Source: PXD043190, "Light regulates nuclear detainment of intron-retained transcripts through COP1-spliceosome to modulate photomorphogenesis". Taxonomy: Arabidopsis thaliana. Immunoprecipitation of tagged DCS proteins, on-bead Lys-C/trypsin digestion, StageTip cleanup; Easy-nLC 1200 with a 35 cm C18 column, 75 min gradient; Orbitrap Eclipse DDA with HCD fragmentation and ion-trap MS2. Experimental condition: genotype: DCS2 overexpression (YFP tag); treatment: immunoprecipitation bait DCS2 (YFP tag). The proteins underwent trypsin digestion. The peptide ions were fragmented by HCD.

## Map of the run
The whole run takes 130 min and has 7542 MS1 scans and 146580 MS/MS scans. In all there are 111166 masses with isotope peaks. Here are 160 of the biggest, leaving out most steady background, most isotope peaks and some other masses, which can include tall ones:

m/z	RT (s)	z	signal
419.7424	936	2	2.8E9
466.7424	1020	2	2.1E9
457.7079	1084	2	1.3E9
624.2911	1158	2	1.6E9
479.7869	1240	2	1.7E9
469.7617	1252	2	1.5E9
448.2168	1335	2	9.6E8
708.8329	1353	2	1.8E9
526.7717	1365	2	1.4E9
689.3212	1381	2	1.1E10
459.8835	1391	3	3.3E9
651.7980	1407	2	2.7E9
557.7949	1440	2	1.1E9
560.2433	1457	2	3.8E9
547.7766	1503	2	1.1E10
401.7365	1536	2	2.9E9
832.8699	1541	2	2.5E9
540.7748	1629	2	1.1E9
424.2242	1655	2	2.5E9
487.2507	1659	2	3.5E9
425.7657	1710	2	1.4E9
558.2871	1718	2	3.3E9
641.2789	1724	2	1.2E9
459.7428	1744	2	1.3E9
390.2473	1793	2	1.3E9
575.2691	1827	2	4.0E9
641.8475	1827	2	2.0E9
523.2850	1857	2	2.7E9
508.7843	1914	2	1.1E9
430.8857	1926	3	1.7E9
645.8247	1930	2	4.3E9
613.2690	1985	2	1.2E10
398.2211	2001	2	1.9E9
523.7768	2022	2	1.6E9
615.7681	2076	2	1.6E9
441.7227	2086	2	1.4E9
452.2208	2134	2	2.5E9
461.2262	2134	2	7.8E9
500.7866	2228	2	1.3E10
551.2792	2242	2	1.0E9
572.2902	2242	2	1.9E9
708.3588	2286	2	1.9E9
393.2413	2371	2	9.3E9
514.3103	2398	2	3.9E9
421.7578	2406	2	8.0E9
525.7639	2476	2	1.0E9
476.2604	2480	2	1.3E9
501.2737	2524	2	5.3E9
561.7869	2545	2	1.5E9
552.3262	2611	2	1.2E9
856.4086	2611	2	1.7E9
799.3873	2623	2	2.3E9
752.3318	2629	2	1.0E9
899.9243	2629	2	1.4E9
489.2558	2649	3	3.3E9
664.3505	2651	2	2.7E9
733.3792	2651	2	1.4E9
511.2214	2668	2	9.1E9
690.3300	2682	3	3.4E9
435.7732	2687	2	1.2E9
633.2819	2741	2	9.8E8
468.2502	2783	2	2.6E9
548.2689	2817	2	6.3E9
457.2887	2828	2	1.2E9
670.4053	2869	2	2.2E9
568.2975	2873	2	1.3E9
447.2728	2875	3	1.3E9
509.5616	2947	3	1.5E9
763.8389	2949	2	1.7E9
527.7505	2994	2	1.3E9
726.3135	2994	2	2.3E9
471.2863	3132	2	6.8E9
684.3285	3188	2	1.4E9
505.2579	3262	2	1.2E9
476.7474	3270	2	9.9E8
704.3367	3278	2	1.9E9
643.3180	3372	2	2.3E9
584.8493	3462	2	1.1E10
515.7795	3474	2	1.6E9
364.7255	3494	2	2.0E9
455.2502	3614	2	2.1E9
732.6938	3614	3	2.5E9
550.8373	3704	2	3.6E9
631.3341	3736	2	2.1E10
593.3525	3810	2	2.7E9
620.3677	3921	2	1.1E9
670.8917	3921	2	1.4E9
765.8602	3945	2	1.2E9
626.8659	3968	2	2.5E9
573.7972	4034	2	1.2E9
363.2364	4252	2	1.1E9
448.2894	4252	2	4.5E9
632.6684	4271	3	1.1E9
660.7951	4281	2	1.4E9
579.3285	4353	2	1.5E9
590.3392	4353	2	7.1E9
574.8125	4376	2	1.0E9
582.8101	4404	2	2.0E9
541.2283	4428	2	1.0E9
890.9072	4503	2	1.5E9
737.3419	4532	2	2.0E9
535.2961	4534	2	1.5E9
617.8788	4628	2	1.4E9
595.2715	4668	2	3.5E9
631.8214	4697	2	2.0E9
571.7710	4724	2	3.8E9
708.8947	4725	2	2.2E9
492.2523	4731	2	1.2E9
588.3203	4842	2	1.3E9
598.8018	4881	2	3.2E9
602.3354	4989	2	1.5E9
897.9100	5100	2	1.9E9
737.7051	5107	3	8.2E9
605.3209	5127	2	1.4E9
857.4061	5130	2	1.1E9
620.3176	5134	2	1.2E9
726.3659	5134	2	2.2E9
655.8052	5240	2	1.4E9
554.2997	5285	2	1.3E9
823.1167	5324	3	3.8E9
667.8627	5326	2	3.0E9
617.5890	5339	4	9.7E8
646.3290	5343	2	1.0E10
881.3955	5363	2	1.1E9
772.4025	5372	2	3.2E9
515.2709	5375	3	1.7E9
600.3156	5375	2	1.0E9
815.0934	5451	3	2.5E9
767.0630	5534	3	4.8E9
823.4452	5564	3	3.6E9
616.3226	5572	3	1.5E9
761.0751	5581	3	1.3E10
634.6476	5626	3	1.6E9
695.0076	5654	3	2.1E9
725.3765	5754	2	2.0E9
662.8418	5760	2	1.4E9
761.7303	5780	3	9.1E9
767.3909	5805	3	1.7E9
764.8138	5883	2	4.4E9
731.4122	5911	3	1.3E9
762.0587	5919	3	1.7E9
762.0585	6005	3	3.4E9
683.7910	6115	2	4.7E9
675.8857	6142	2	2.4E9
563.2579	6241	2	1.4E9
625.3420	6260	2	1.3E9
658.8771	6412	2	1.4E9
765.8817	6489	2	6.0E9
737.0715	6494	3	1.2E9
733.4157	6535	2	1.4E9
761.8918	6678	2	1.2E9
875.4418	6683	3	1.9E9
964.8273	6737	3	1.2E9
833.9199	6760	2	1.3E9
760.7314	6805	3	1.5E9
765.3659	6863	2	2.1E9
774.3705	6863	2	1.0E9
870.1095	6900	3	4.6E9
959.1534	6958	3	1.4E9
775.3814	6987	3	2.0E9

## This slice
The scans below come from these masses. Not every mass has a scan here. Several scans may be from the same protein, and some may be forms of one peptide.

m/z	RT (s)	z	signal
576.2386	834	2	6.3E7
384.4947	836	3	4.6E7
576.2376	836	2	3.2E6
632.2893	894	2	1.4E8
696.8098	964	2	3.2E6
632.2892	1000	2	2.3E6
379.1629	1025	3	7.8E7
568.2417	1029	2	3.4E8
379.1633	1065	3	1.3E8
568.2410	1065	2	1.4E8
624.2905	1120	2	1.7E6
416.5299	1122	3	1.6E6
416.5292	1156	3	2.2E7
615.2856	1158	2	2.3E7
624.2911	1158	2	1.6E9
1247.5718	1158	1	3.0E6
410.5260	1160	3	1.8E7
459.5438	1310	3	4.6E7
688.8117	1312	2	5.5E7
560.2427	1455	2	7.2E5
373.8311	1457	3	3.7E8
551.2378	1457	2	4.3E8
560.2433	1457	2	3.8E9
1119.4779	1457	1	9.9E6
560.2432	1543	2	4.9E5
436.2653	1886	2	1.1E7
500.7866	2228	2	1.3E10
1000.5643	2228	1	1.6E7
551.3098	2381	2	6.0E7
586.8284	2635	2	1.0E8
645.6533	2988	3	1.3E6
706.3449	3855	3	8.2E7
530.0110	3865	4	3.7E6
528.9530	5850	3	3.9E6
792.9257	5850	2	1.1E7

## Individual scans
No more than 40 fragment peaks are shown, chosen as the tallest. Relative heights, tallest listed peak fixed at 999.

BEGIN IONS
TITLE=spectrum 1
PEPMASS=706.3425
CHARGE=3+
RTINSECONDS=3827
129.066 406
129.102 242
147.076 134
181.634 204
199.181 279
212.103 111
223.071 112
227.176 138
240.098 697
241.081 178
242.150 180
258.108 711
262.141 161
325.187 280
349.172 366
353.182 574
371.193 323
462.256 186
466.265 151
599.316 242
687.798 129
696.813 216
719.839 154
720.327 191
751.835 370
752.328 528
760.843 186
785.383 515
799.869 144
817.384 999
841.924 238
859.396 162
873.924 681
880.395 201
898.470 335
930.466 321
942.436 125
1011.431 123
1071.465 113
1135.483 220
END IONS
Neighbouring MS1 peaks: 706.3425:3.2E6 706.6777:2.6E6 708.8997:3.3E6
Match: EQIILQEKEM(ox)MEHLSDK
Estimated confidence: 0.95
Runners-up: EQIILQEKEMM(ox)EHLSDK (0.05)
Positional isomers that this scan does not fully resolve.
Protein: DEAD-box ATP-dependent RNA helicase 35 (RH35, Q9LU46)
Identified fragments, taking the likeliest candidate:
129.102  y1-H2O
199.181  int(II-CO)
227.176  int(II)
240.098  b2-H2O
241.081  b2-NH3
242.150  int(QI)
258.108  b2
262.141  y2
349.172  y3
353.182  b3-H2O
371.193  b3
462.256  y4
466.265  b4-H2O
599.316  y5
687.798  y11-H2O++
696.813  y11++
751.835  y12-H2O++
752.328  y12-NH3++
760.843  y12++
785.383  y13-CH4SO++
817.384  y13++
841.924  y14-CH4SO++
859.396  y7
873.924  y14++
898.470  y15-CH4SO++
930.466  y15++
942.436  y8-CH4SO
1135.483  y9

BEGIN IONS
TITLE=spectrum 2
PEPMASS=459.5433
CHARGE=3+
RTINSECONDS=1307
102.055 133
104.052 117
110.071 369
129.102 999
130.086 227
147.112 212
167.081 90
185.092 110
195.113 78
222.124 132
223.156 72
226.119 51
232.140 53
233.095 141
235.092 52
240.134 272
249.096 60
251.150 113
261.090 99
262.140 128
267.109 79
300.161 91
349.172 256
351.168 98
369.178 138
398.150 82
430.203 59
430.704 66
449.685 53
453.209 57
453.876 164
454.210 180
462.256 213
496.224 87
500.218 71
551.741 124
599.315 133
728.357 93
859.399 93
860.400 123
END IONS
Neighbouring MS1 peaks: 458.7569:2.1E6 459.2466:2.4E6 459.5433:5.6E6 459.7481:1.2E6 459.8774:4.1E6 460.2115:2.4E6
Relative to scan 1, the neutral mass is about 740.40 Da lighter. Recurring here: that scan's y2, y3, y4, y5 and y7.
Match: EKEMMEHLSDK
Estimated confidence: 0.99
Runners-up: none found
Protein: DEAD-box ATP-dependent RNA helicase 35 (RH35, Q9LU46)
Identified fragments:
102.055  a1
104.052  imm M
110.071  imm H
129.102  y1-H2O
130.086  y1-NH3
147.112  y1
185.092  b3-H2O++
223.156  int(HL-CO)
233.095  int(EM-CO)
240.134  b2-H2O
249.096  int(EH-H2O)
251.150  int(HL)
261.090  int(EM)
262.140  y2
267.109  int(EH)
300.161  y5++
349.172  y3
369.178  b3-H2O
398.150  int(MEH)
430.203  y7++
453.209  int(HLSD)
462.256  y4
500.218  b4-H2O
599.315  y5
728.357  y6
859.399  y7

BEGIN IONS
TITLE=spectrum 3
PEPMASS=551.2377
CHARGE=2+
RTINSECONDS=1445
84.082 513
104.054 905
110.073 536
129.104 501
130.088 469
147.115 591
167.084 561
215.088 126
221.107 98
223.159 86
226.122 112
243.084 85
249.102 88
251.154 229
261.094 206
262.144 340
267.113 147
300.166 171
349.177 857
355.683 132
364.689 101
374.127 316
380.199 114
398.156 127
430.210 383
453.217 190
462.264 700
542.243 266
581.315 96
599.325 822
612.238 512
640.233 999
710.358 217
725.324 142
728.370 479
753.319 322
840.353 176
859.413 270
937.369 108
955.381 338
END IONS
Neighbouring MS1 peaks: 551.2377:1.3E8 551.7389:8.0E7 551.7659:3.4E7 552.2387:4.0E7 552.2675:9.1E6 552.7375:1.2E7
Match: no confident match

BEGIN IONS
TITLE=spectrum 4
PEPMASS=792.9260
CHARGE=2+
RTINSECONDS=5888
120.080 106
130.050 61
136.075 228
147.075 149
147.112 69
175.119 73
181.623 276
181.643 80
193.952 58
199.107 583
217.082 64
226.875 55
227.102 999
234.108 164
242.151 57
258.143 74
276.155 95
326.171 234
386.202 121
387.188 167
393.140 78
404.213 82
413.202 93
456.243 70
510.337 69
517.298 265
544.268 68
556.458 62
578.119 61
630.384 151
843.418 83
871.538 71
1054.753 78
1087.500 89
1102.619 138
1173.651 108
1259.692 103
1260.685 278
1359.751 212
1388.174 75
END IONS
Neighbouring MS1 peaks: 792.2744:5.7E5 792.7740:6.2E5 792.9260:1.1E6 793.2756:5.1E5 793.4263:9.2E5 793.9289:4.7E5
Match: PEVSATEQIILQEK
Estimated confidence: 0.99
Runners-up: none found
Protein: DEAD-box ATP-dependent RNA helicase 35 (RH35, Q9LU46)
Identified fragments:
147.112  y1
199.107  a2
227.102  b2
242.151  int(QI)
258.143  y2-H2O
276.155  y2
326.171  b3
386.202  y3-H2O
387.188  y3-NH3
404.213  y3
413.202  b4
517.298  y4
630.384  y5
1259.692  y11

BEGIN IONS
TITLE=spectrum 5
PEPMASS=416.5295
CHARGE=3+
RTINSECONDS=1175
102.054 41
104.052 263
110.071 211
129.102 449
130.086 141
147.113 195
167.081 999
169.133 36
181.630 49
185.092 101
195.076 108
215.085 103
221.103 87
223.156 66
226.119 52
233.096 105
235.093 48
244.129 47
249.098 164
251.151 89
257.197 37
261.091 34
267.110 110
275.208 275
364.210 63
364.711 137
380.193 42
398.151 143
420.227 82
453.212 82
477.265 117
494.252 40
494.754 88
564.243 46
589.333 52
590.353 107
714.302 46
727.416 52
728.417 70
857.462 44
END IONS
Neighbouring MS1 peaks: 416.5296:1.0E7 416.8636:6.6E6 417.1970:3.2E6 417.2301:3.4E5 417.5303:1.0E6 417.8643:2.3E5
Match: EMMEHLSDKK
Estimated confidence: 0.99
Runners-up: none found
Protein: DEAD-box ATP-dependent RNA helicase 35 (RH35, Q9LU46)
Identified fragments:
102.054  a1
104.052  imm M
110.071  imm H
129.102  y1-H2O
130.086  y1-NH3
147.113  y1
233.096  a2
257.197  y2-H2O
261.091  b2
275.208  y2
364.210  y6++
380.193  int(EHL)
398.151  int(MEH)
453.212  int(HLSD)
477.265  y4
494.252  y8++
590.353  y5
727.416  y6

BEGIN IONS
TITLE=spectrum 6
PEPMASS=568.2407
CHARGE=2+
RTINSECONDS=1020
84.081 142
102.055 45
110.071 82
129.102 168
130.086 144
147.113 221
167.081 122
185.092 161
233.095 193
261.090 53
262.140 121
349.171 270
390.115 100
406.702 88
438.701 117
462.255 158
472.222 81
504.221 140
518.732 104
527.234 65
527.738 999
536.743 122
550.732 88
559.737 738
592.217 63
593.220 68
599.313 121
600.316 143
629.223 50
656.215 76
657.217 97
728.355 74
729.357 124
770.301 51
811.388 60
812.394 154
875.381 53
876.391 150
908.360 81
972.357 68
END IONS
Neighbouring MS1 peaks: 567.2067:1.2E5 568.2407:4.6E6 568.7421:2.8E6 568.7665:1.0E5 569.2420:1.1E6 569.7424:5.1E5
Relative to scan 1, the neutral mass is about 981.54 Da lighter. Shared peaks include scan 1's y2, y3, y4 and y5.
Match: EMM(ox)EHLSDK
Estimated confidence: 0.99
Runners-up: none found
Protein: DEAD-box ATP-dependent RNA helicase 35 (RH35, Q9LU46)
Identified fragments:
84.081  imm K-NH3
102.055  a1
110.071  imm H
129.102  y1-H2O
130.086  y1-NH3
147.113  y1
233.095  a2
261.090  b2
262.140  y2
349.171  y3
390.115  b3-H2O
462.255  y4
599.313  y5
656.215  b5-H2O
728.355  y6
811.388  y7-CH4SO

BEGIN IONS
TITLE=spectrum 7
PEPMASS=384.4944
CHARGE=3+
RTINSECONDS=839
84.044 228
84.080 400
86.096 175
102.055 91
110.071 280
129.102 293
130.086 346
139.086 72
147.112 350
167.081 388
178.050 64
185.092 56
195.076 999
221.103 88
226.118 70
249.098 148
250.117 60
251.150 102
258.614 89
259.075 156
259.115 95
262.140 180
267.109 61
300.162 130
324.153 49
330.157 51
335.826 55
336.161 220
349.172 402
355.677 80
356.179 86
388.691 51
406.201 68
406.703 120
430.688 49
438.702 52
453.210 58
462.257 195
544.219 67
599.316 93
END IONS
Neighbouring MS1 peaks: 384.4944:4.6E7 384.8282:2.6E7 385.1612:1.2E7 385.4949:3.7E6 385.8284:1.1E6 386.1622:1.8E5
Relative to scan 6, this peptide measures about 15.99 Da heavier. Recurring here: that scan's y1, y2, y3, y4 and y5.
Match: EM(ox)M(ox)EHLSDK
Estimated confidence: 0.99
Runners-up: none found
Protein: DEAD-box ATP-dependent RNA helicase 35 (RH35, Q9LU46)
Identified fragments:
84.044  imm E-H2O
84.080  imm K-NH3
86.096  imm L/I
102.055  a1
110.071  imm H
129.102  y1-H2O
130.086  y1-NH3
147.112  y1
259.075  b2-H2O
262.140  y2
300.162  y5++
349.172  y3
355.677  y6-H2O++
453.210  int(HLSD)
462.257  y4
599.316  y5

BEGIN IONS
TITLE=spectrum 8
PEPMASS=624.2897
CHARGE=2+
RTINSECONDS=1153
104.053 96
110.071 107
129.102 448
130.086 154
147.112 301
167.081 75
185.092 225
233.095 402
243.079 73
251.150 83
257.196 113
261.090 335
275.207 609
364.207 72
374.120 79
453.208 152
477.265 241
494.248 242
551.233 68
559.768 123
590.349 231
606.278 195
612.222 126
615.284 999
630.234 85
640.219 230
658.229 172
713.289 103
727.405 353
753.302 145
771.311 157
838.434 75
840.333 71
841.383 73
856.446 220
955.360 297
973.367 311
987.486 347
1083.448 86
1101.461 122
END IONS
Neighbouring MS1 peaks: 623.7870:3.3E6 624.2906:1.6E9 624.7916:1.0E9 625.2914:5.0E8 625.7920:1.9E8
The same neutral mass as scan 5, in a different charge state and at about the same time. The peaks in common include scan 5's b2, y1, y2, y4, y5, y6, y6++ and y8++.
Match: EMMEHLSDKK
Estimated confidence: 0.99
Runners-up: none found
Protein: DEAD-box ATP-dependent RNA helicase 35 (RH35, Q9LU46)
Identified fragments:
104.053  imm M
110.071  imm H
129.102  y1-H2O
130.086  y1-NH3
147.112  y1
233.095  a2
243.079  b2-H2O
251.150  int(HL)
257.196  y2-H2O
261.090  b2
275.207  y2
364.207  y6++
374.120  b3-H2O
453.208  int(HLSD)
477.265  y4
494.248  y8++
551.233  b9++
559.768  y9++
590.349  y5
615.284  p-H2O++
630.234  a5
640.219  b5-H2O
658.229  b5
727.405  y6
753.302  b6-H2O
771.311  b6
838.434  y7-H2O
840.333  b7-H2O
856.446  y7
955.360  b8-H2O
973.367  b8
987.486  y8
1083.448  b9-H2O
1101.461  b9

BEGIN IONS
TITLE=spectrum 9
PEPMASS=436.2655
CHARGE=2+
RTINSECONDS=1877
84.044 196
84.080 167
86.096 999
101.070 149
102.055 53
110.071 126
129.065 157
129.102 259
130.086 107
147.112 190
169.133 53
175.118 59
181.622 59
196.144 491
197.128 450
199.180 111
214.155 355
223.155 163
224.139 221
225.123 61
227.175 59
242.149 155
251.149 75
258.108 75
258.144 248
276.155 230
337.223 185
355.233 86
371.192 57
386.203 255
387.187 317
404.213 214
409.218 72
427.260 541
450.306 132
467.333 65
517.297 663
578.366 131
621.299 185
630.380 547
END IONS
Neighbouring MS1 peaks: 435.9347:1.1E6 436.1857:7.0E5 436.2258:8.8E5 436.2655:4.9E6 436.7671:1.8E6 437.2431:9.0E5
Relative to scan 4, this peptide measures about 713.32 Da lighter. Shared peaks include that scan's y1, y2, y3, y4 and y5.
Match: QIILQEK
Estimated confidence: 0.98
Runners-up: none found
Protein: DEAD-box ATP-dependent RNA helicase 35 (RH35, Q9LU46) (or a close relative)
Identified fragments:
84.044  imm E-H2O
84.080  imm K-NH3
86.096  imm L/I
101.070  a1
102.055  imm E
129.102  y1-H2O
130.086  y1-NH3
147.112  y1
199.180  int(II-CO)
214.155  a2
224.139  b2-H2O
225.123  b2-NH3
227.175  int(II)
242.149  b2
258.108  int(QE)
258.144  y2-H2O
276.155  y2
337.223  b3-H2O
355.233  b3
371.192  int(LQE)
386.203  y3-H2O
387.187  y3-NH3
404.213  y3
427.260  p-H2O++
450.306  b4-H2O
517.297  y4
578.366  b5-H2O
630.380  y5

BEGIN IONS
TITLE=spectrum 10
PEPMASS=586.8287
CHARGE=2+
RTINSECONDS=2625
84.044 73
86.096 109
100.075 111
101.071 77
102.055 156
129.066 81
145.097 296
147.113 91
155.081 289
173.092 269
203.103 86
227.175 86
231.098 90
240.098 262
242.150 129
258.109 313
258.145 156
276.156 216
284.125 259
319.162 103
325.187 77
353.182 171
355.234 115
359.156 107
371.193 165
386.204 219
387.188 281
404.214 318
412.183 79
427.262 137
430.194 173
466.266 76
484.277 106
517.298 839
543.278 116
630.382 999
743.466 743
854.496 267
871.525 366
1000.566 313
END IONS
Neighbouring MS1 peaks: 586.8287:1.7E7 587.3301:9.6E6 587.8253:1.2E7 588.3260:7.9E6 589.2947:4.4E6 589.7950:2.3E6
Against scan 9, the neutral mass is about 301.13 Da heavier. Recurring here: scan 9's y1, y2, y3, y4 and y5. Shifted by that mass: that scan's b2 to 543.278 (b5 here).
Match: ATEQIILQEK
Estimated confidence: 0.99
Runners-up: none found
Protein: DEAD-box ATP-dependent RNA helicase 35 (RH35, Q9LU46)
Identified fragments:
84.044  imm E-H2O
86.096  imm L/I
101.071  imm Q
102.055  imm E
145.097  a2
147.113  y1
155.081  b2-H2O
173.092  b2
203.103  int(TE-CO)
227.175  int(II)
231.098  int(TE)
240.098  int(EQ-H2O)
242.150  int(QI)
258.109  int(EQ)
258.145  y2-H2O
276.156  y2
284.125  b3-H2O
353.182  int(EQI-H2O)
355.234  int(QII)
359.156  int(TEQ)
371.193  int(EQI)
386.204  y3-H2O
387.188  y3-NH3
404.214  y3
412.183  b4-H2O
427.262  y7-H2O++
430.194  b4
484.277  int(EQII)
517.298  y4
543.278  b5
630.382  y5
743.466  y6
854.496  y7-NH3
871.525  y7
1000.566  y8

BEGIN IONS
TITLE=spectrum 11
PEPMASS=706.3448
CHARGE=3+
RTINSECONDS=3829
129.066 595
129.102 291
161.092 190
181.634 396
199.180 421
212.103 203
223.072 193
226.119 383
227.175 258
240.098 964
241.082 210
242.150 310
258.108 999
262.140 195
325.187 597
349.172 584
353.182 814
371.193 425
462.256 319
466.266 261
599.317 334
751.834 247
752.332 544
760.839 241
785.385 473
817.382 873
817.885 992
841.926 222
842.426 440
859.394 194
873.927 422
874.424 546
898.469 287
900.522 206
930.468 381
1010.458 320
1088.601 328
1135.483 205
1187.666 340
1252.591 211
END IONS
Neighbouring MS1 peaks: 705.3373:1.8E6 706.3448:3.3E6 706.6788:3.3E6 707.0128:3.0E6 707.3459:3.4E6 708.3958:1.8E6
Same precursor as scan 1 and at about the same time. Shared peaks include that scan's y4, y5, y7, y9, y12++, y13++, y14++ and y15++.
Match: EQIILQEKEM(ox)MEHLSDK
Estimated confidence: 0.90
Runners-up: EQIILQEKEMM(ox)EHLSDK (0.10)
Positional isomers that this scan does not fully resolve.
Protein: DEAD-box ATP-dependent RNA helicase 35 (RH35, Q9LU46)
Identified fragments, taking the likeliest candidate:
129.102  y1-H2O
199.180  int(II-CO)
227.175  int(II)
240.098  b2-H2O
241.082  b2-NH3
242.150  int(QI)
258.108  b2
262.140  y2
349.172  y3
353.182  b3-H2O
371.193  b3
462.256  y4
466.266  b4-H2O
599.317  y5
751.834  y12-H2O++
752.332  y12-NH3++
760.839  y12++
785.385  y13-CH4SO++
817.382  y13++
817.885  y13++ isotope
841.926  y14-CH4SO++
842.426  y14-CH4SO++ isotope
859.394  y7
873.927  y14++
874.424  y14++ isotope
898.469  y15-CH4SO++
930.468  y15++
1135.483  y9

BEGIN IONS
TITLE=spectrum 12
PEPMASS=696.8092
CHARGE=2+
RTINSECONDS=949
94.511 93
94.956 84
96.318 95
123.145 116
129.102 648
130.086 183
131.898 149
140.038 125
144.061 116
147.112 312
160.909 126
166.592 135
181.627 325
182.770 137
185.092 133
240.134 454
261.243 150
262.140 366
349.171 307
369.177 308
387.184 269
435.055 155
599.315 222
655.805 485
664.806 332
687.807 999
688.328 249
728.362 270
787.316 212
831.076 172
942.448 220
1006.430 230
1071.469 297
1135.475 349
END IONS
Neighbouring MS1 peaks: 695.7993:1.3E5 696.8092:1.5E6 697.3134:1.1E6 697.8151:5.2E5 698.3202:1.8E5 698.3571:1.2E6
Against scan 2, the neutral mass is about 16.00 Da heavier. Recurring here: that scan's y1, y2, y3, y5 and y6.
Match: EKEMM(ox)EHLSDK
Estimated confidence: 0.60
Runners-up: EKEM(ox)MEHLSDK (0.40)
Positional isomers that this scan does not fully resolve.
Protein: DEAD-box ATP-dependent RNA helicase 35 (RH35, Q9LU46)
Identified fragments, taking the likeliest candidate:
129.102  y1-H2O
130.086  y1-NH3
147.112  y1
240.134  b2-H2O
262.140  y2
349.171  y3
369.177  b3-H2O
387.184  b3
599.315  y5
664.806  p-CH4SO++
687.807  p-H2O++
728.362  y6
1006.430  y8
1071.469  y9-CH4SO
1135.475  y9

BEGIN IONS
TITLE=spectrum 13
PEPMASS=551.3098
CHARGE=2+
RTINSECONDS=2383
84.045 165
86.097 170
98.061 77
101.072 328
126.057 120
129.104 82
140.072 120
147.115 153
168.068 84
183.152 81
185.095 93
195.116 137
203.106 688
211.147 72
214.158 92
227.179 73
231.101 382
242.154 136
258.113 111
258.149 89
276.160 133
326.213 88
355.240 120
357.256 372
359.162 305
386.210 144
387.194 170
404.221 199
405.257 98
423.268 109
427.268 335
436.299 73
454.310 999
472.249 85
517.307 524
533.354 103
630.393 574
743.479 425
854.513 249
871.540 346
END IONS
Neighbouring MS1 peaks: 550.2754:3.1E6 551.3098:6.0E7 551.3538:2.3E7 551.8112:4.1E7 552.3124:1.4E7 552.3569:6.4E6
Relative to scan 10, the neutral mass is about 71.04 Da lighter. The peaks in common include that scan's y1, y2, y3, y4, y5, y6 and y7. Moved by the same mass: scan 10's b4 to 359.162 (b3 here), b5 to 472.249 (b4 here).
Match: TEQIILQEK
Estimated confidence: 0.99
Runners-up: none found
Protein: DEAD-box ATP-dependent RNA helicase 35 (RH35, Q9LU46)
Identified fragments:
84.045  imm E-H2O
86.097  imm L/I
101.072  imm Q
129.104  y1-H2O
147.115  y1
203.106  a2
214.158  int(QI-CO)
227.179  int(II)
231.101  b2
242.154  int(QI)
258.113  int(EQ)
258.149  y2-H2O
276.160  y2
355.240  int(QII)
359.162  b3
386.210  y3-H2O
387.194  y3-NH3
404.221  y3
427.268  y7-H2O++
472.249  b4
517.307  y4
630.393  y5
743.479  y6
854.513  y7-NH3
871.540  y7

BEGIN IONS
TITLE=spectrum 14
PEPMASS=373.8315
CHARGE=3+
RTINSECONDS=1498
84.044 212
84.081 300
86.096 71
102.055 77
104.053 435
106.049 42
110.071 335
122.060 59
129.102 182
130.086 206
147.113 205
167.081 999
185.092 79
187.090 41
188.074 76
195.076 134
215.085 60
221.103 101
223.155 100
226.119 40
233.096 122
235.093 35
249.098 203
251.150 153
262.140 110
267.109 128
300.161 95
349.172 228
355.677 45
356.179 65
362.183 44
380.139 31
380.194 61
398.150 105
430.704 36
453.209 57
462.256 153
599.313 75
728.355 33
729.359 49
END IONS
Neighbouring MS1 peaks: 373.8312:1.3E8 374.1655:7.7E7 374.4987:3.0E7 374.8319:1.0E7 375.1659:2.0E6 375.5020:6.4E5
Compared with scan 6, the neutral mass is about 15.99 Da lighter. The peaks in common include that scan's y1, y2, y3, y4, y5 and y6.
Match: EMMEHLSDK
Estimated confidence: 0.99
Runners-up: none found
Protein: DEAD-box ATP-dependent RNA helicase 35 (RH35, Q9LU46)
Identified fragments:
84.044  imm E-H2O
84.081  imm K-NH3
86.096  imm L/I
102.055  a1
104.053  imm M
110.071  imm H
129.102  y1-H2O
130.086  y1-NH3
147.113  y1
233.096  a2
262.140  y2
300.161  y5++
349.172  y3
355.677  y6-H2O++
362.183  int(EHL-H2O)
380.139  int(MEH-H2O)
380.194  int(EHL)
398.150  int(MEH)
453.209  int(HLSD)
462.256  y4
599.313  y5
728.355  y6

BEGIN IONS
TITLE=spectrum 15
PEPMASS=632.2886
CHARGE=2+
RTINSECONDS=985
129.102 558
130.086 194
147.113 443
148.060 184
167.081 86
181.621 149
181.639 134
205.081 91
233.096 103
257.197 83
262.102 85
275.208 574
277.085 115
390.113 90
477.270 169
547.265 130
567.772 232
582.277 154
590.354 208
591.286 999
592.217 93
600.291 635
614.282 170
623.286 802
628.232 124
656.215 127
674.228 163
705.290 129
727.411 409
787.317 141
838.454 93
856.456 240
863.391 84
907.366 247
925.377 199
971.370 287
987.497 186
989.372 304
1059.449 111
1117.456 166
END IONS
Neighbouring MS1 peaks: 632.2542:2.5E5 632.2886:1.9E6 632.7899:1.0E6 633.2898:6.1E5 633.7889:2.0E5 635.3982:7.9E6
Against scan 5, this peptide measures about 16.00 Da heavier. Recurring here: scan 5's y1, y2, y4, y5 and y6. Shifted by that mass: that scan's b2 to 277.085.
Match: EM(ox)MEHLSDKK
Estimated confidence: 0.95
Runners-up: none found
Protein: DEAD-box ATP-dependent RNA helicase 35 (RH35, Q9LU46)
Identified fragments:
129.102  y1-H2O
130.086  y1-NH3
147.113  y1
257.197  y2-H2O
275.208  y2
277.085  b2
390.113  b3-H2O
477.270  y4
567.772  y9++
590.354  y5
600.291  p-CH4SO++
623.286  p-H2O++
656.215  b5-H2O
674.228  b5
727.411  y6
787.317  b6
838.454  y7-H2O
856.456  y7
925.377  b8-CH4SO
971.370  b8-H2O
987.497  y8
989.372  b8
1117.456  b9

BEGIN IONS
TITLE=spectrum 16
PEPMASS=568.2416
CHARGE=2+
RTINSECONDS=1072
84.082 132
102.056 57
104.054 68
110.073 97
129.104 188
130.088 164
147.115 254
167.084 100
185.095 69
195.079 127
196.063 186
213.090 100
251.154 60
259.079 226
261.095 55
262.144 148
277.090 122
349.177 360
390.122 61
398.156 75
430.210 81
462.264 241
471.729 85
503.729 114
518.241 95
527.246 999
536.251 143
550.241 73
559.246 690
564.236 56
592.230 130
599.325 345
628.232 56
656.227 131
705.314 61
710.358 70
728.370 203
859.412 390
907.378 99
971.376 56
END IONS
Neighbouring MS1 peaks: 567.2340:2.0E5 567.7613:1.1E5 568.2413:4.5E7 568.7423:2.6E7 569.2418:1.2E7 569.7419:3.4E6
Same precursor as scan 6. A modification may sit on another residue here, which would move the fragments between the two sites. Recurring here: scan 6's y1, y2, y3, y4, y5 and y6.
Match: EM(ox)MEHLSDK
Estimated confidence: 0.99
Runners-up: none found
Protein: DEAD-box ATP-dependent RNA helicase 35 (RH35, Q9LU46)
Identified fragments:
84.082  imm K-NH3
102.056  a1
104.054  imm M
110.073  imm H
129.104  y1-H2O
130.088  y1-NH3
147.115  y1
213.090  b2-CH4SO
251.154  int(HL)
259.079  b2-H2O
261.095  int(ME)
262.144  y2
277.090  b2
349.177  y3
390.122  b3-H2O
398.156  int(MEH)
430.210  y7++
462.264  y4
471.729  y8-CH4SO++
503.729  y8++
536.251  p-CH4SO++
559.246  p-H2O++
599.325  y5
656.227  b5-H2O
710.358  y6-H2O
728.370  y6
859.412  y7
971.376  b8-H2O

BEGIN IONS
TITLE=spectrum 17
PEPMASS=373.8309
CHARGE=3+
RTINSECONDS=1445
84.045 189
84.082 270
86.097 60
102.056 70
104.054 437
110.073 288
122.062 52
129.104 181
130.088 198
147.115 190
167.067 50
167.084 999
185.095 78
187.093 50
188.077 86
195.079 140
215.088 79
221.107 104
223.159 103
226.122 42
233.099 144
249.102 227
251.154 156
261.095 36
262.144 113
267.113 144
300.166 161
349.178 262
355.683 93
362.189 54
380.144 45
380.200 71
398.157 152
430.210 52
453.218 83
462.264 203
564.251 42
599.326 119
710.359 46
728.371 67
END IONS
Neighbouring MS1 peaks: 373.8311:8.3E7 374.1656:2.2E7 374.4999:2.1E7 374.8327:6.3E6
The same precursor as scan 14. Recurring here: scan 14's y1, y2, y3, y4, y5, y5++ and y6.
Match: EMMEHLSDK
Estimated confidence: 0.99
Runners-up: none found
Protein: DEAD-box ATP-dependent RNA helicase 35 (RH35, Q9LU46)
Identified fragments:
84.045  imm E-H2O
84.082  imm K-NH3
86.097  imm L/I
102.056  a1
104.054  imm M
110.073  imm H
129.104  y1-H2O
130.088  y1-NH3
147.115  y1
223.159  int(HL-CO)
233.099  a2
249.102  int(EH-H2O)
251.154  int(HL)
261.095  b2
262.144  y2
267.113  int(EH)
300.166  y5++
349.178  y3
355.683  y6-H2O++
362.189  int(EHL-H2O)
380.144  int(MEH-H2O)
380.200  int(EHL)
398.157  int(MEH)
430.210  y7++
453.218  int(HLSD)
462.264  y4
599.326  y5
710.359  y6-H2O
728.371  y6

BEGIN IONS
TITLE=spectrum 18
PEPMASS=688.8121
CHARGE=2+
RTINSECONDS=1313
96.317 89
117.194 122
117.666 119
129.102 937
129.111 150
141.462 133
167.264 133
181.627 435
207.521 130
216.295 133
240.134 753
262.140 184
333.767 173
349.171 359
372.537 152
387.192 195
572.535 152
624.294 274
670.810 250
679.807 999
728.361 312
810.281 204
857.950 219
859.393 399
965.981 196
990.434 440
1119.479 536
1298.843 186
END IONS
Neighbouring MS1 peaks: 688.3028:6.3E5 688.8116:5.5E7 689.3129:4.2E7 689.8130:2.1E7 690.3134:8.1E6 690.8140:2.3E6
The same neutral mass as scan 2, in a different charge state and at about the same time. The peaks in common include that scan's y2, y3, y6 and y7.
Match: EKEMMEHLSDK
Estimated confidence: 0.99
Runners-up: none found
Protein: DEAD-box ATP-dependent RNA helicase 35 (RH35, Q9LU46)
Identified fragments:
129.102  y1-H2O
240.134  b2-H2O
262.140  y2
349.171  y3
387.192  b3
624.294  y10++
679.807  p-H2O++
728.361  y6
859.393  y7
990.434  y8
1119.479  y9

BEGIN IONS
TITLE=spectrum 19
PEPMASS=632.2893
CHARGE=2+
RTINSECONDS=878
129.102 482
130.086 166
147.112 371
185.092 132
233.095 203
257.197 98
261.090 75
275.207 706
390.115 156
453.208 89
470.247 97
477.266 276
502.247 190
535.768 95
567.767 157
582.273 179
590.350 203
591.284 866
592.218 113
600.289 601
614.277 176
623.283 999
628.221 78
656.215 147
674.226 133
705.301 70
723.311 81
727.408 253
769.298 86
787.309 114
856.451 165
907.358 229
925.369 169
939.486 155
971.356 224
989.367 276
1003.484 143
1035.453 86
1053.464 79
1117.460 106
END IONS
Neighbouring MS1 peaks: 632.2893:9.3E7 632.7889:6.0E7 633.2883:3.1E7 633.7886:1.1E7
Same precursor as scan 15, but 2 min earlier. A modification may sit on another residue here, which would move the fragments between the two sites. Recurring here: scan 15's b9, y1, y2, y4, y5, y6, y7 and y9++.
Match: EMM(ox)EHLSDKK
Estimated confidence: 0.99
Runners-up: none found
Protein: DEAD-box ATP-dependent RNA helicase 35 (RH35, Q9LU46)
Identified fragments:
129.102  y1-H2O
130.086  y1-NH3
147.112  y1
233.095  a2
257.197  y2-H2O
261.090  b2
275.207  y2
390.115  b3-H2O
453.208  int(HLSD)
470.247  y8-CH4SO++
477.266  y4
502.247  y8++
535.768  y9-CH4SO++
567.767  y9++
590.350  y5
600.289  p-CH4SO++
623.283  p-H2O++
656.215  b5-H2O
674.226  b5
723.311  b6-CH4SO
727.408  y6
769.298  b6-H2O
787.309  b6
856.451  y7
925.369  b8-CH4SO
939.486  y8-CH4SO
971.356  b8-H2O
989.367  b8
1003.484  y8
1053.464  b9-CH4SO
1117.460  b9

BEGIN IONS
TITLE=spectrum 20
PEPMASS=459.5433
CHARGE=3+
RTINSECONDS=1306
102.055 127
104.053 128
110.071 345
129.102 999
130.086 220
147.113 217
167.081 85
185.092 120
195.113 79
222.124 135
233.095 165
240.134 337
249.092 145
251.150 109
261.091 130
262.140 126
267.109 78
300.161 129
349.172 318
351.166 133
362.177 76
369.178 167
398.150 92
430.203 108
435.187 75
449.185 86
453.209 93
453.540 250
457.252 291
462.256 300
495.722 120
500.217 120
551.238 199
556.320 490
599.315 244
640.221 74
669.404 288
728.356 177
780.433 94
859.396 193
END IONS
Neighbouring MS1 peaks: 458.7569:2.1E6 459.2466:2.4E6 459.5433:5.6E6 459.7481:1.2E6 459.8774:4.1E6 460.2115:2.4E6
Same precursor as scan 2 and at about the same time. Shared peaks include that scan's y2, y3, y4, y5, y5++, y6, y7 and y7++.
Match: EKEMMEHLSDK
Estimated confidence: 0.99
Runners-up: none found
Protein: DEAD-box ATP-dependent RNA helicase 35 (RH35, Q9LU46)
Identified fragments:
102.055  a1
104.053  imm M
110.071  imm H
129.102  y1-H2O
130.086  y1-NH3
147.113  y1
185.092  b3-H2O++
233.095  int(EM-CO)
240.134  b2-H2O
251.150  int(HL)
261.091  int(EM)
262.140  y2
267.109  int(EH)
300.161  y5++
349.172  y3
369.178  b3-H2O
398.150  int(MEH)
430.203  y7++
449.185  b7-H2O++
453.209  int(HLSD)
453.540  p-H2O+++
462.256  y4
495.722  y8++
500.217  b4-H2O
551.238  y9-H2O++
599.315  y5
728.356  y6
859.396  y7

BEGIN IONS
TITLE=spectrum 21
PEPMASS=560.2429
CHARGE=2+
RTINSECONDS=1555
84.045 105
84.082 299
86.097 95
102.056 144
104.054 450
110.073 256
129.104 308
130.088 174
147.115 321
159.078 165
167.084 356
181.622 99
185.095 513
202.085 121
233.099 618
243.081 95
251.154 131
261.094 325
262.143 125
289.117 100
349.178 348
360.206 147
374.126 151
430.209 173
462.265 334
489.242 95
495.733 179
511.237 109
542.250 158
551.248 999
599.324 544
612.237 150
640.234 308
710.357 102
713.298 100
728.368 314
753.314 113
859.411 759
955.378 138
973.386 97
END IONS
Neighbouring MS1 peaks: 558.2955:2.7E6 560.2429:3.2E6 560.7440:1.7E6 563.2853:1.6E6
The same neutral mass as scan 17, at another charge, but 2 min later. The peaks in common include scan 17's b2, y1, y2, y3, y4, y5, y6 and y7++.
Match: EMMEHLSDK
Estimated confidence: 0.99
Runners-up: none found
Protein: DEAD-box ATP-dependent RNA helicase 35 (RH35, Q9LU46)
Identified fragments:
84.045  imm E-H2O
84.082  imm K-NH3
86.097  imm L/I
102.056  a1
104.054  imm M
110.073  imm H
129.104  y1-H2O
130.088  y1-NH3
147.115  y1
233.099  a2
243.081  b2-H2O
251.154  int(HL)
261.094  b2
262.143  y2
349.178  y3
374.126  b3-H2O
430.209  y7++
462.265  y4
495.733  y8++
551.248  p-H2O++
599.324  y5
640.234  b5-H2O
710.357  y6-H2O
728.368  y6
753.314  b6-H2O
859.411  y7
955.378  b8-H2O
973.386  b8

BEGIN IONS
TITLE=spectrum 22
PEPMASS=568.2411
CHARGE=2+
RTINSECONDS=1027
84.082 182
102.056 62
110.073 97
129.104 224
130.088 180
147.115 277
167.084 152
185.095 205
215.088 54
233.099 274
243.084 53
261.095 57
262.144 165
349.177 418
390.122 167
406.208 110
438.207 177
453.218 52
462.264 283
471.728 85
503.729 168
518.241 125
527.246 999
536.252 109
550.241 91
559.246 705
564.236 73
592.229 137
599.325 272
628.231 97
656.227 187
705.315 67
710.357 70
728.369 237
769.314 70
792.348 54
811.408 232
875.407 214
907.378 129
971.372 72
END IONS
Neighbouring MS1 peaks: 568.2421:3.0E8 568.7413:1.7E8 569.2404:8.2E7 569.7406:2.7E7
The same precursor as scan 6 and at about the same time. Shared peaks include that scan's b2, y1, y2, y3, y4, y5 and y6.
Match: EMM(ox)EHLSDK
Estimated confidence: 0.99
Runners-up: none found
Protein: DEAD-box ATP-dependent RNA helicase 35 (RH35, Q9LU46)
Identified fragments:
84.082  imm K-NH3
102.056  a1
110.073  imm H
129.104  y1-H2O
130.088  y1-NH3
147.115  y1
233.099  a2
243.084  b2-H2O
261.095  b2
262.144  y2
349.177  y3
390.122  b3-H2O
406.208  y7-CH4SO++
438.207  y7++
453.218  int(HLSD)
462.264  y4
471.728  y8-CH4SO++
503.729  y8++
536.252  p-CH4SO++
559.246  p-H2O++
599.325  y5
656.227  b5-H2O
710.357  y6-H2O
728.369  y6
769.314  b6-H2O
811.408  y7-CH4SO
875.407  y7
971.372  b8-H2O

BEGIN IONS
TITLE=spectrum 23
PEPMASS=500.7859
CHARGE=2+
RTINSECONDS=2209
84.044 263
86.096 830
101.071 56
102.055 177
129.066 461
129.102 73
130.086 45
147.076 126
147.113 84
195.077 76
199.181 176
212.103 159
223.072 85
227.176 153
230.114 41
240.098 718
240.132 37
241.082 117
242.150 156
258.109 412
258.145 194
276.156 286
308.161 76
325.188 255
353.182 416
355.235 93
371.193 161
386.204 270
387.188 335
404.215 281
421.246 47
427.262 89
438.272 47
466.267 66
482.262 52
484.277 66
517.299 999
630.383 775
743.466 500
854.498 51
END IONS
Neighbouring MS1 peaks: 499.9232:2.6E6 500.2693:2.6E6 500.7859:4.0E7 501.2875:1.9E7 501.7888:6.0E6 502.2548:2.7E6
Compared with scan 13, this peptide measures about 101.05 Da lighter. The peaks in common include that scan's y1, y2, y3, y4, y5 and y6. Moved by the same mass: that scan's b3 to 258.109 (b2 here), b4 to 371.193 (b3 here).
Match: EQIILQEK
Estimated confidence: 0.99
Runners-up: none found
Protein: DEAD-box ATP-dependent RNA helicase 35 (RH35, Q9LU46)
Identified fragments:
84.044  imm E-H2O
86.096  imm L/I
101.071  imm Q
102.055  a1
129.102  y1-H2O
130.086  y1-NH3
147.113  y1
199.181  int(II-CO)
227.176  int(II)
230.114  a2
240.098  b2-H2O
241.082  b2-NH3
242.150  int(QI)
258.109  b2
258.145  y2-H2O
276.156  y2
353.182  b3-H2O
355.235  int(QII)
371.193  b3
386.204  y3-H2O
387.188  y3-NH3
404.215  y3
427.262  y7-H2O++
466.267  b4-H2O
484.277  b4
517.299  y4
630.383  y5
743.466  y6
854.498  y7-NH3

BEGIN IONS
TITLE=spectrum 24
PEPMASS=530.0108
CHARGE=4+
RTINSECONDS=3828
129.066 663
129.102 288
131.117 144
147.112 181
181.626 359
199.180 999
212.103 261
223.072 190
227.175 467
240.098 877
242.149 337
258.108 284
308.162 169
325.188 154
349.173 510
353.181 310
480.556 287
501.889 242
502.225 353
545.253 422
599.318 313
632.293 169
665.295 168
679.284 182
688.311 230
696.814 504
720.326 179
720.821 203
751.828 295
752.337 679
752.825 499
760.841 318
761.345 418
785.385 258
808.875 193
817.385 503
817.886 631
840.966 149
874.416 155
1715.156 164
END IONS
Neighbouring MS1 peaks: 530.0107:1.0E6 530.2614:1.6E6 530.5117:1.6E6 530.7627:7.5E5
The same neutral mass as scan 11, in a different charge state and at about the same time. A modification may sit on another residue here, which would move the fragments between the two sites. Shared peaks include that scan's b2, y3, y5, y12++ and y13++.
Match: EQIILQEKEMM(ox)EHLSDK
Estimated confidence: 0.55
Runners-up: EQIILQEKEM(ox)MEHLSDK (0.45)
Positional isomers that this scan does not fully resolve.
Protein: DEAD-box ATP-dependent RNA helicase 35 (RH35, Q9LU46)
Identified fragments, taking the likeliest candidate:
129.102  y1-H2O
147.112  y1
199.180  int(II-CO)
227.175  int(II)
240.098  b2-H2O
242.149  int(QI)
258.108  b2
349.173  y3
353.181  b3-H2O
545.253  y13+++
599.318  y5
632.293  y10++
696.814  y11++
751.828  y12-H2O++
752.337  y12-NH3++
760.841  y12++
761.345  y12++ isotope
785.385  y13-CH4SO++
808.875  y13-NH3++
817.385  y13++
817.886  y13++ isotope

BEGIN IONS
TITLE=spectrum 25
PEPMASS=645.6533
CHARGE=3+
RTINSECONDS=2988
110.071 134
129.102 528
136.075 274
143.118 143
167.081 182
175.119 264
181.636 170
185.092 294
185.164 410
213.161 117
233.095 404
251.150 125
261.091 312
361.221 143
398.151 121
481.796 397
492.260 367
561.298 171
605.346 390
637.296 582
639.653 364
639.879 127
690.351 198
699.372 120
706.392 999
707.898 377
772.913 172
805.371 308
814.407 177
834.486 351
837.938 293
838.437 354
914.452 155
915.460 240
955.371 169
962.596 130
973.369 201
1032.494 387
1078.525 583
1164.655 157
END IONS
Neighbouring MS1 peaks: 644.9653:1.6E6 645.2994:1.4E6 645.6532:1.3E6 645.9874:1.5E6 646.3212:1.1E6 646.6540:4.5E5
Against scan 5, the neutral mass is about 687.37 Da heavier. Recurring here: scan 5's b2. Moved by the same mass, divided by the ion's charge: that scan's y1 to 834.486 (y7 here), y6++ to 707.898 (y12++ here), y8++ to 837.938 (y14++ here).
Match: EMMEHLSDKKTLMSVR
Estimated confidence: 0.99
Runners-up: none found
Protein: DEAD-box ATP-dependent RNA helicase 35 (RH35, Q9LU46)
Identified fragments:
110.071  imm H
175.119  y1
233.095  a2
251.150  int(HL)
261.091  b2
361.221  y3
398.151  int(MEH)
481.796  y8++
492.260  y4
605.346  y5
639.653  p-H2O+++
706.392  y6
707.898  y12++
834.486  y7
837.938  y14++
838.437  y14++ isotope
955.371  b8-H2O
973.369  b8

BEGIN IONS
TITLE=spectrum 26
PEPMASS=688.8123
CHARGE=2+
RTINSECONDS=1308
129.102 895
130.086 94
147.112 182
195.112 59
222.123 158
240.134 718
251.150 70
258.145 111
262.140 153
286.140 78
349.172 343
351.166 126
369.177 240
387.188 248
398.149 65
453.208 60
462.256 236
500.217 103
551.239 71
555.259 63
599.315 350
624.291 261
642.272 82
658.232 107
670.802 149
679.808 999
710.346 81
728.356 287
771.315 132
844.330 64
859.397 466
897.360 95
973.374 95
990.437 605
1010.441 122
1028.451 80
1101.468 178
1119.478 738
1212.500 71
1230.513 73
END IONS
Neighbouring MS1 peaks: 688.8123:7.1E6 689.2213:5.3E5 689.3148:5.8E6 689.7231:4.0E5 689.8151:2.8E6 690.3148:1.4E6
The same precursor as scan 18 and at about the same time. Shared peaks include scan 18's b3, y2, y3, y6, y7, y8, y9 and y10++.
Match: EKEMMEHLSDK
Estimated confidence: 0.99
Runners-up: none found
Protein: DEAD-box ATP-dependent RNA helicase 35 (RH35, Q9LU46)
Identified fragments:
129.102  y1-H2O
130.086  y1-NH3
147.112  y1
240.134  b2-H2O
251.150  int(HL)
258.145  b2
262.140  y2
349.172  y3
369.177  b3-H2O
387.188  b3
398.149  int(MEH)
453.208  int(HLSD)
462.256  y4
500.217  b4-H2O
551.239  y9-H2O++
599.315  y5
624.291  y10++
679.808  p-H2O++
710.346  y6-H2O
728.356  y6
859.397  y7
897.360  b7-H2O
990.437  y8
1010.441  b8-H2O
1028.451  b8
1101.468  y9-H2O
1119.478  y9
1212.500  b10-H2O
1230.513  b10

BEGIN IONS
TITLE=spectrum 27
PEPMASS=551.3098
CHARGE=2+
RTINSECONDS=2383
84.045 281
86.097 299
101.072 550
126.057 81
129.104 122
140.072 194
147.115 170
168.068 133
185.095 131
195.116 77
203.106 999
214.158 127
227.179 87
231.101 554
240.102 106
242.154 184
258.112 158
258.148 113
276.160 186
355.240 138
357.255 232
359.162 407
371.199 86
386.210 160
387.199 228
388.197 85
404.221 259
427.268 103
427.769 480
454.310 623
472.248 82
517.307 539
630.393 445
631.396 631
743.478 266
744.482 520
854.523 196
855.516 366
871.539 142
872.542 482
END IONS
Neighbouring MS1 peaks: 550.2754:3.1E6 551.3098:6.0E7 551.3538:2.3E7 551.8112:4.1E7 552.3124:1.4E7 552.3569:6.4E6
The same precursor as scan 13 and at about the same time. Shared peaks include that scan's b4, y1, y2, y3, y4, y5, y6 and y7.
Match: TEQIILQEK
Estimated confidence: 0.99
Runners-up: none found
Protein: DEAD-box ATP-dependent RNA helicase 35 (RH35, Q9LU46)
Identified fragments:
84.045  imm E-H2O
86.097  imm L/I
101.072  imm Q
129.104  y1-H2O
147.115  y1
203.106  a2
214.158  int(QI-CO)
227.179  int(II)
231.101  b2
240.102  int(EQ-H2O)
242.154  int(QI)
258.112  int(EQ)
258.148  y2-H2O
276.160  y2
355.240  int(QII)
359.162  b3
371.199  int(EQI)
386.210  y3-H2O
404.221  y3
427.268  y7-H2O++
472.248  b4
517.307  y4
630.393  y5
743.478  y6
871.539  y7

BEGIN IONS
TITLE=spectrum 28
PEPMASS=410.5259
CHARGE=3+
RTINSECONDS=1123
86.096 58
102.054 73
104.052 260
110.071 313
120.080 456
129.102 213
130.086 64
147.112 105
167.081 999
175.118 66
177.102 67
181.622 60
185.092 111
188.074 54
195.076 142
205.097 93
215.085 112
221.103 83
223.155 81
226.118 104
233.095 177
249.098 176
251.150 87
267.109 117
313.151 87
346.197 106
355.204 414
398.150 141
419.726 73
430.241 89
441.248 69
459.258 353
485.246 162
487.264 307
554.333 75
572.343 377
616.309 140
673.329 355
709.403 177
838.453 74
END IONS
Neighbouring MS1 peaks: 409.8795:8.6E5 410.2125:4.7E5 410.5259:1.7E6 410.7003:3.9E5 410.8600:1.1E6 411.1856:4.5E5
Compared with scan 8, the neutral mass is about 18.01 Da lighter. Shared peaks include that scan's y1. Moved by the same mass, divided by the ion's charge: scan 8's y4 to 459.258, y5 to 572.343, y6 to 709.403, y6++ to 355.204, y7 to 838.453.
Match: EMMEHLSD(-h2o)KK
Estimated confidence: 0.55
Runners-up: EMMEHLS(-h2o)DKK (0.35)
Positional isomers that this scan does not fully resolve.
Protein: DEAD-box ATP-dependent RNA helicase 35 (RH35, Q9LU46)
Identified fragments, taking the likeliest candidate:
86.096  imm L/I
102.054  a1
104.052  imm M
110.071  imm H
129.102  y1-H2O
130.086  y1-NH3
147.112  y1
223.155  int(HL-CO)
226.118  int(D(-h2o)K)
233.095  a2
249.098  int(EH-H2O)
251.150  int(HL)
267.109  int(EH)
313.151  int(SD(-h2o)K)
346.197  y6-H2O++
355.204  y6++
398.150  int(MEH)
419.726  y7++
441.248  y4-H2O
459.258  y4
485.246  y8++
554.333  y5-H2O
572.343  y5
709.403  y6
838.453  y7

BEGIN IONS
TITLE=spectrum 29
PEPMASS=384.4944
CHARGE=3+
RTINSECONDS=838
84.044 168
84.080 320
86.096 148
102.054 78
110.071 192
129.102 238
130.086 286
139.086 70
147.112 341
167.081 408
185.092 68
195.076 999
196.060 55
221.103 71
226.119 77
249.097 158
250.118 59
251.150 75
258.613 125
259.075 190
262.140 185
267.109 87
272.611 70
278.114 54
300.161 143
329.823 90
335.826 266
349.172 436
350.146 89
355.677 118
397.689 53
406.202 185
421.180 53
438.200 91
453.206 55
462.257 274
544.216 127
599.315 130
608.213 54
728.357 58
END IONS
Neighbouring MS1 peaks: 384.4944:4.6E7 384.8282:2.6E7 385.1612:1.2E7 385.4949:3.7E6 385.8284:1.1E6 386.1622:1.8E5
The same precursor as scan 7 and at about the same time. The peaks in common include scan 7's y1, y2, y3, y4, y5 and y5++.
Match: EM(ox)M(ox)EHLSDK
Estimated confidence: 0.99
Runners-up: none found
Protein: DEAD-box ATP-dependent RNA helicase 35 (RH35, Q9LU46)
Identified fragments:
84.044  imm E-H2O
84.080  imm K-NH3
86.096  imm L/I
102.054  a1
110.071  imm H
129.102  y1-H2O
130.086  y1-NH3
147.112  y1
259.075  b2-H2O
262.140  y2
300.161  y5++
349.172  y3
355.677  y6-H2O++
406.202  y7-CH4SO++
438.200  y7++
453.206  int(HLSD)
462.257  y4
599.315  y5
728.357  y6

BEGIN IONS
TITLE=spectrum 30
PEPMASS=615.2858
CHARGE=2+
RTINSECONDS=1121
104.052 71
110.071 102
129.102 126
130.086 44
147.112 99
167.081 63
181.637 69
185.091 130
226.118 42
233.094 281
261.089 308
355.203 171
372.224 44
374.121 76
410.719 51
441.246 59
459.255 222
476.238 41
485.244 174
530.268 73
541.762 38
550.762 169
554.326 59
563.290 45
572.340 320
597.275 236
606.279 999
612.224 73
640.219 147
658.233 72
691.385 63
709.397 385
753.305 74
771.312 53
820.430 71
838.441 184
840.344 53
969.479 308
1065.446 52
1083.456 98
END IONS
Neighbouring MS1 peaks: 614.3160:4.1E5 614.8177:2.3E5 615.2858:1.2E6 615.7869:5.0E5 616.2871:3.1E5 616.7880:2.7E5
Compared with scan 8, this peptide measures about 18.01 Da lighter. Recurring here: that scan's b2, b5, b6 and y1. Shifted by that mass, divided by the ion's charge: scan 8's b9 to 1083.456, y4 to 459.255, y5 to 572.340, y6 to 709.397, y6++ to 355.203.
Match: EMMEHLSD(-h2o)KK
Estimated confidence: 0.60
Runners-up: EMMEHLSKD(-h2o)K (0.15); EMMEHLS(-h2o)DKK (0.10)
Protein: DEAD-box ATP-dependent RNA helicase 35 (RH35, Q9LU46), if the peptide is right
Identified fragments, taking the likeliest candidate:
104.052  imm M
110.071  imm H
129.102  y1-H2O
130.086  y1-NH3
147.112  y1
226.118  int(D(-h2o)K)
233.094  a2
261.089  b2
355.203  y6++
372.224  y3
374.121  b3-H2O
410.719  y7-H2O++
441.246  y4-H2O
459.255  y4
476.238  y8-H2O++
485.244  y8++
541.762  y9-H2O++
550.762  y9++
554.326  y5-H2O
572.340  y5
606.279  p-H2O++
640.219  b5-H2O
658.233  b5
691.385  y6-H2O
709.397  y6
753.305  b6-H2O
771.312  b6
820.430  y7-H2O
838.441  y7
840.344  b7-H2O
969.479  y8
1065.446  b9-H2O
1083.456  b9

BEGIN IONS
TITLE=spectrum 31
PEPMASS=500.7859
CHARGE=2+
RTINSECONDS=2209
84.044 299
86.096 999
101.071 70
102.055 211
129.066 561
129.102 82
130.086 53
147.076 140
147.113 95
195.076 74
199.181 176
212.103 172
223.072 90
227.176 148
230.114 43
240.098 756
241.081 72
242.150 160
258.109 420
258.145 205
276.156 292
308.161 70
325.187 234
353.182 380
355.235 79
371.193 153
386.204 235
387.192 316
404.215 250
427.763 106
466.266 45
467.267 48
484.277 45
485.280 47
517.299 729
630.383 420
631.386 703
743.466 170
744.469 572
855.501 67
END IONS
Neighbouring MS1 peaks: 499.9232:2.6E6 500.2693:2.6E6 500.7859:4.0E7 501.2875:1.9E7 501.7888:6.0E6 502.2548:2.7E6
Same precursor as scan 23 and at about the same time. Recurring here: scan 23's b3, b4, y1, y2, y3, y4, y5 and y6.
Match: EQIILQEK
Estimated confidence: 0.99
Runners-up: none found
Protein: DEAD-box ATP-dependent RNA helicase 35 (RH35, Q9LU46)
Identified fragments:
84.044  imm E-H2O
86.096  imm L/I
101.071  imm Q
102.055  a1
129.102  y1-H2O
130.086  y1-NH3
147.113  y1
199.181  int(II-CO)
227.176  int(II)
230.114  a2
240.098  b2-H2O
241.081  b2-NH3
242.150  int(QI)
258.109  b2
258.145  y2-H2O
276.156  y2
353.182  b3-H2O
355.235  int(QII)
371.193  b3
386.204  y3-H2O
387.192  y3-NH3
404.215  y3
466.266  b4-H2O
484.277  b4
517.299  y4
630.383  y5
743.466  y6

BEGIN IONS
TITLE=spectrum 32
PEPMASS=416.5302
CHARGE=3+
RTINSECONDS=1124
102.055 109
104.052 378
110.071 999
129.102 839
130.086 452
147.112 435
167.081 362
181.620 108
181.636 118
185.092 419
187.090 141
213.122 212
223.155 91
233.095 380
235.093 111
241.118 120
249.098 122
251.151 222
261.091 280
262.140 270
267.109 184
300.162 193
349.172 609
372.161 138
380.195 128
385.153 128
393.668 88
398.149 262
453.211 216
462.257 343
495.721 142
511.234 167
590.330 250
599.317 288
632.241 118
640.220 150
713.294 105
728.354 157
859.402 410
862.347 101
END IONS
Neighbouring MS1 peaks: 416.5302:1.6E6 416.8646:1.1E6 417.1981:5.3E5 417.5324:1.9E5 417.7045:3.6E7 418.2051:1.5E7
Compared with scan 14, the neutral mass is about 128.10 Da heavier. Recurring here: scan 14's y1, y2, y3, y4, y5, y5++ and y6.
Match: KEMMEHLSDK
Estimated confidence: 0.99
Runners-up: none found
Protein: DEAD-box ATP-dependent RNA helicase 35 (RH35, Q9LU46)
Identified fragments:
102.055  imm E
104.052  imm M
110.071  imm H
129.102  y1-H2O
130.086  y1-NH3
147.112  y1
223.155  int(HL-CO)
233.095  int(EM-CO)
241.118  b2-NH3
249.098  int(EH-H2O)
251.151  int(HL)
261.091  int(EM)
262.140  y2
267.109  int(EH)
300.162  y5++
349.172  y3
372.161  b3-NH3
380.195  int(EHL)
385.153  b6-NH3++
393.668  b6++
398.149  int(MEH)
453.211  int(HLSD)
462.257  y4
495.721  y8++
511.234  int(MEHL)
599.317  y5
632.241  b5-NH3
728.354  y6
859.402  y7

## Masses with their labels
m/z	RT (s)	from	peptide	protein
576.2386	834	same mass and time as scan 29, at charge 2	EM(ox)M(ox)EHLSDK	RH35
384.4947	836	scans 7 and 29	EM(ox)M(ox)EHLSDK	RH35
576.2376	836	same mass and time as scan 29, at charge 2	EM(ox)M(ox)EHLSDK	RH35
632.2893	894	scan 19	EMM(ox)EHLSDKK	RH35
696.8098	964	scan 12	EKEMM(ox)EHLSDK (site uncertain)	RH35
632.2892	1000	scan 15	EM(ox)MEHLSDKK	RH35
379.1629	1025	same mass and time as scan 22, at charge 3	EMM(ox)EHLSDK	RH35
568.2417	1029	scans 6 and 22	EMM(ox)EHLSDK	RH35
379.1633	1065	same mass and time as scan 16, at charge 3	EM(ox)MEHLSDK	RH35
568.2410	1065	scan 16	EM(ox)MEHLSDK	RH35
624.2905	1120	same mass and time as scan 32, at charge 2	KEMMEHLSDK	RH35
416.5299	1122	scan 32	KEMMEHLSDK	RH35
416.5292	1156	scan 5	EMMEHLSDKK	RH35
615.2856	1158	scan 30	EMMEHLSD(-h2o)KK (uncertain)	RH35, if the peptide is right
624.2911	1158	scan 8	EMMEHLSDKK	RH35
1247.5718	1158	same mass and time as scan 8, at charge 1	EMMEHLSDKK	RH35
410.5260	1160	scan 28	EMMEHLSD(-h2o)KK (site uncertain)	RH35
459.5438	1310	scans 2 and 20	EKEMMEHLSDK	RH35
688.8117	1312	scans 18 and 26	EKEMMEHLSDK	RH35
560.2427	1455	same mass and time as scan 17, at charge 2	EMMEHLSDK	RH35
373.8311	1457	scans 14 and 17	EMMEHLSDK	RH35
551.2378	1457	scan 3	unlabelled	-
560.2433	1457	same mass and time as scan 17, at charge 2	EMMEHLSDK	RH35
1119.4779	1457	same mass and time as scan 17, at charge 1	EMMEHLSDK	RH35
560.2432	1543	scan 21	EMMEHLSDK	RH35
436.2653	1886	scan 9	QIILQEK	RH35 (or a close relative)
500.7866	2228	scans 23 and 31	EQIILQEK	RH35
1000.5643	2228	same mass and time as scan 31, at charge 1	EQIILQEK	RH35
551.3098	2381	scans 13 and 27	TEQIILQEK	RH35
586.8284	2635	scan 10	ATEQIILQEK	RH35
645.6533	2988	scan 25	EMMEHLSDKKTLMSVR	RH35
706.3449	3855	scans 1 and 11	EQIILQEKEM(ox)MEHLSDK (site uncertain)	RH35
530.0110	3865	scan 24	EQIILQEKEMM(ox)EHLSDK (site uncertain)	RH35
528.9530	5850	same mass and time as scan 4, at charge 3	PEVSATEQIILQEK	RH35
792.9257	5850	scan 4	PEVSATEQIILQEK	RH35

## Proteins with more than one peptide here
- Scans 1, 2, 4, 5, 6, 7, 8, 9, 10, 11, 12, 13, 14, 15, 16, 17, 18, 19, 20, 21, 22, 23, 24, 25, 26, 27, 28, 29, 31 and 32: 11 peptides of DEAD-box ATP-dependent RNA helicase 35 (RH35, Q9LU46). These scans cover residues 66-95 of its 591 residues. 1 of the peptides could also come from a close relative. Scan 30 may belong here too.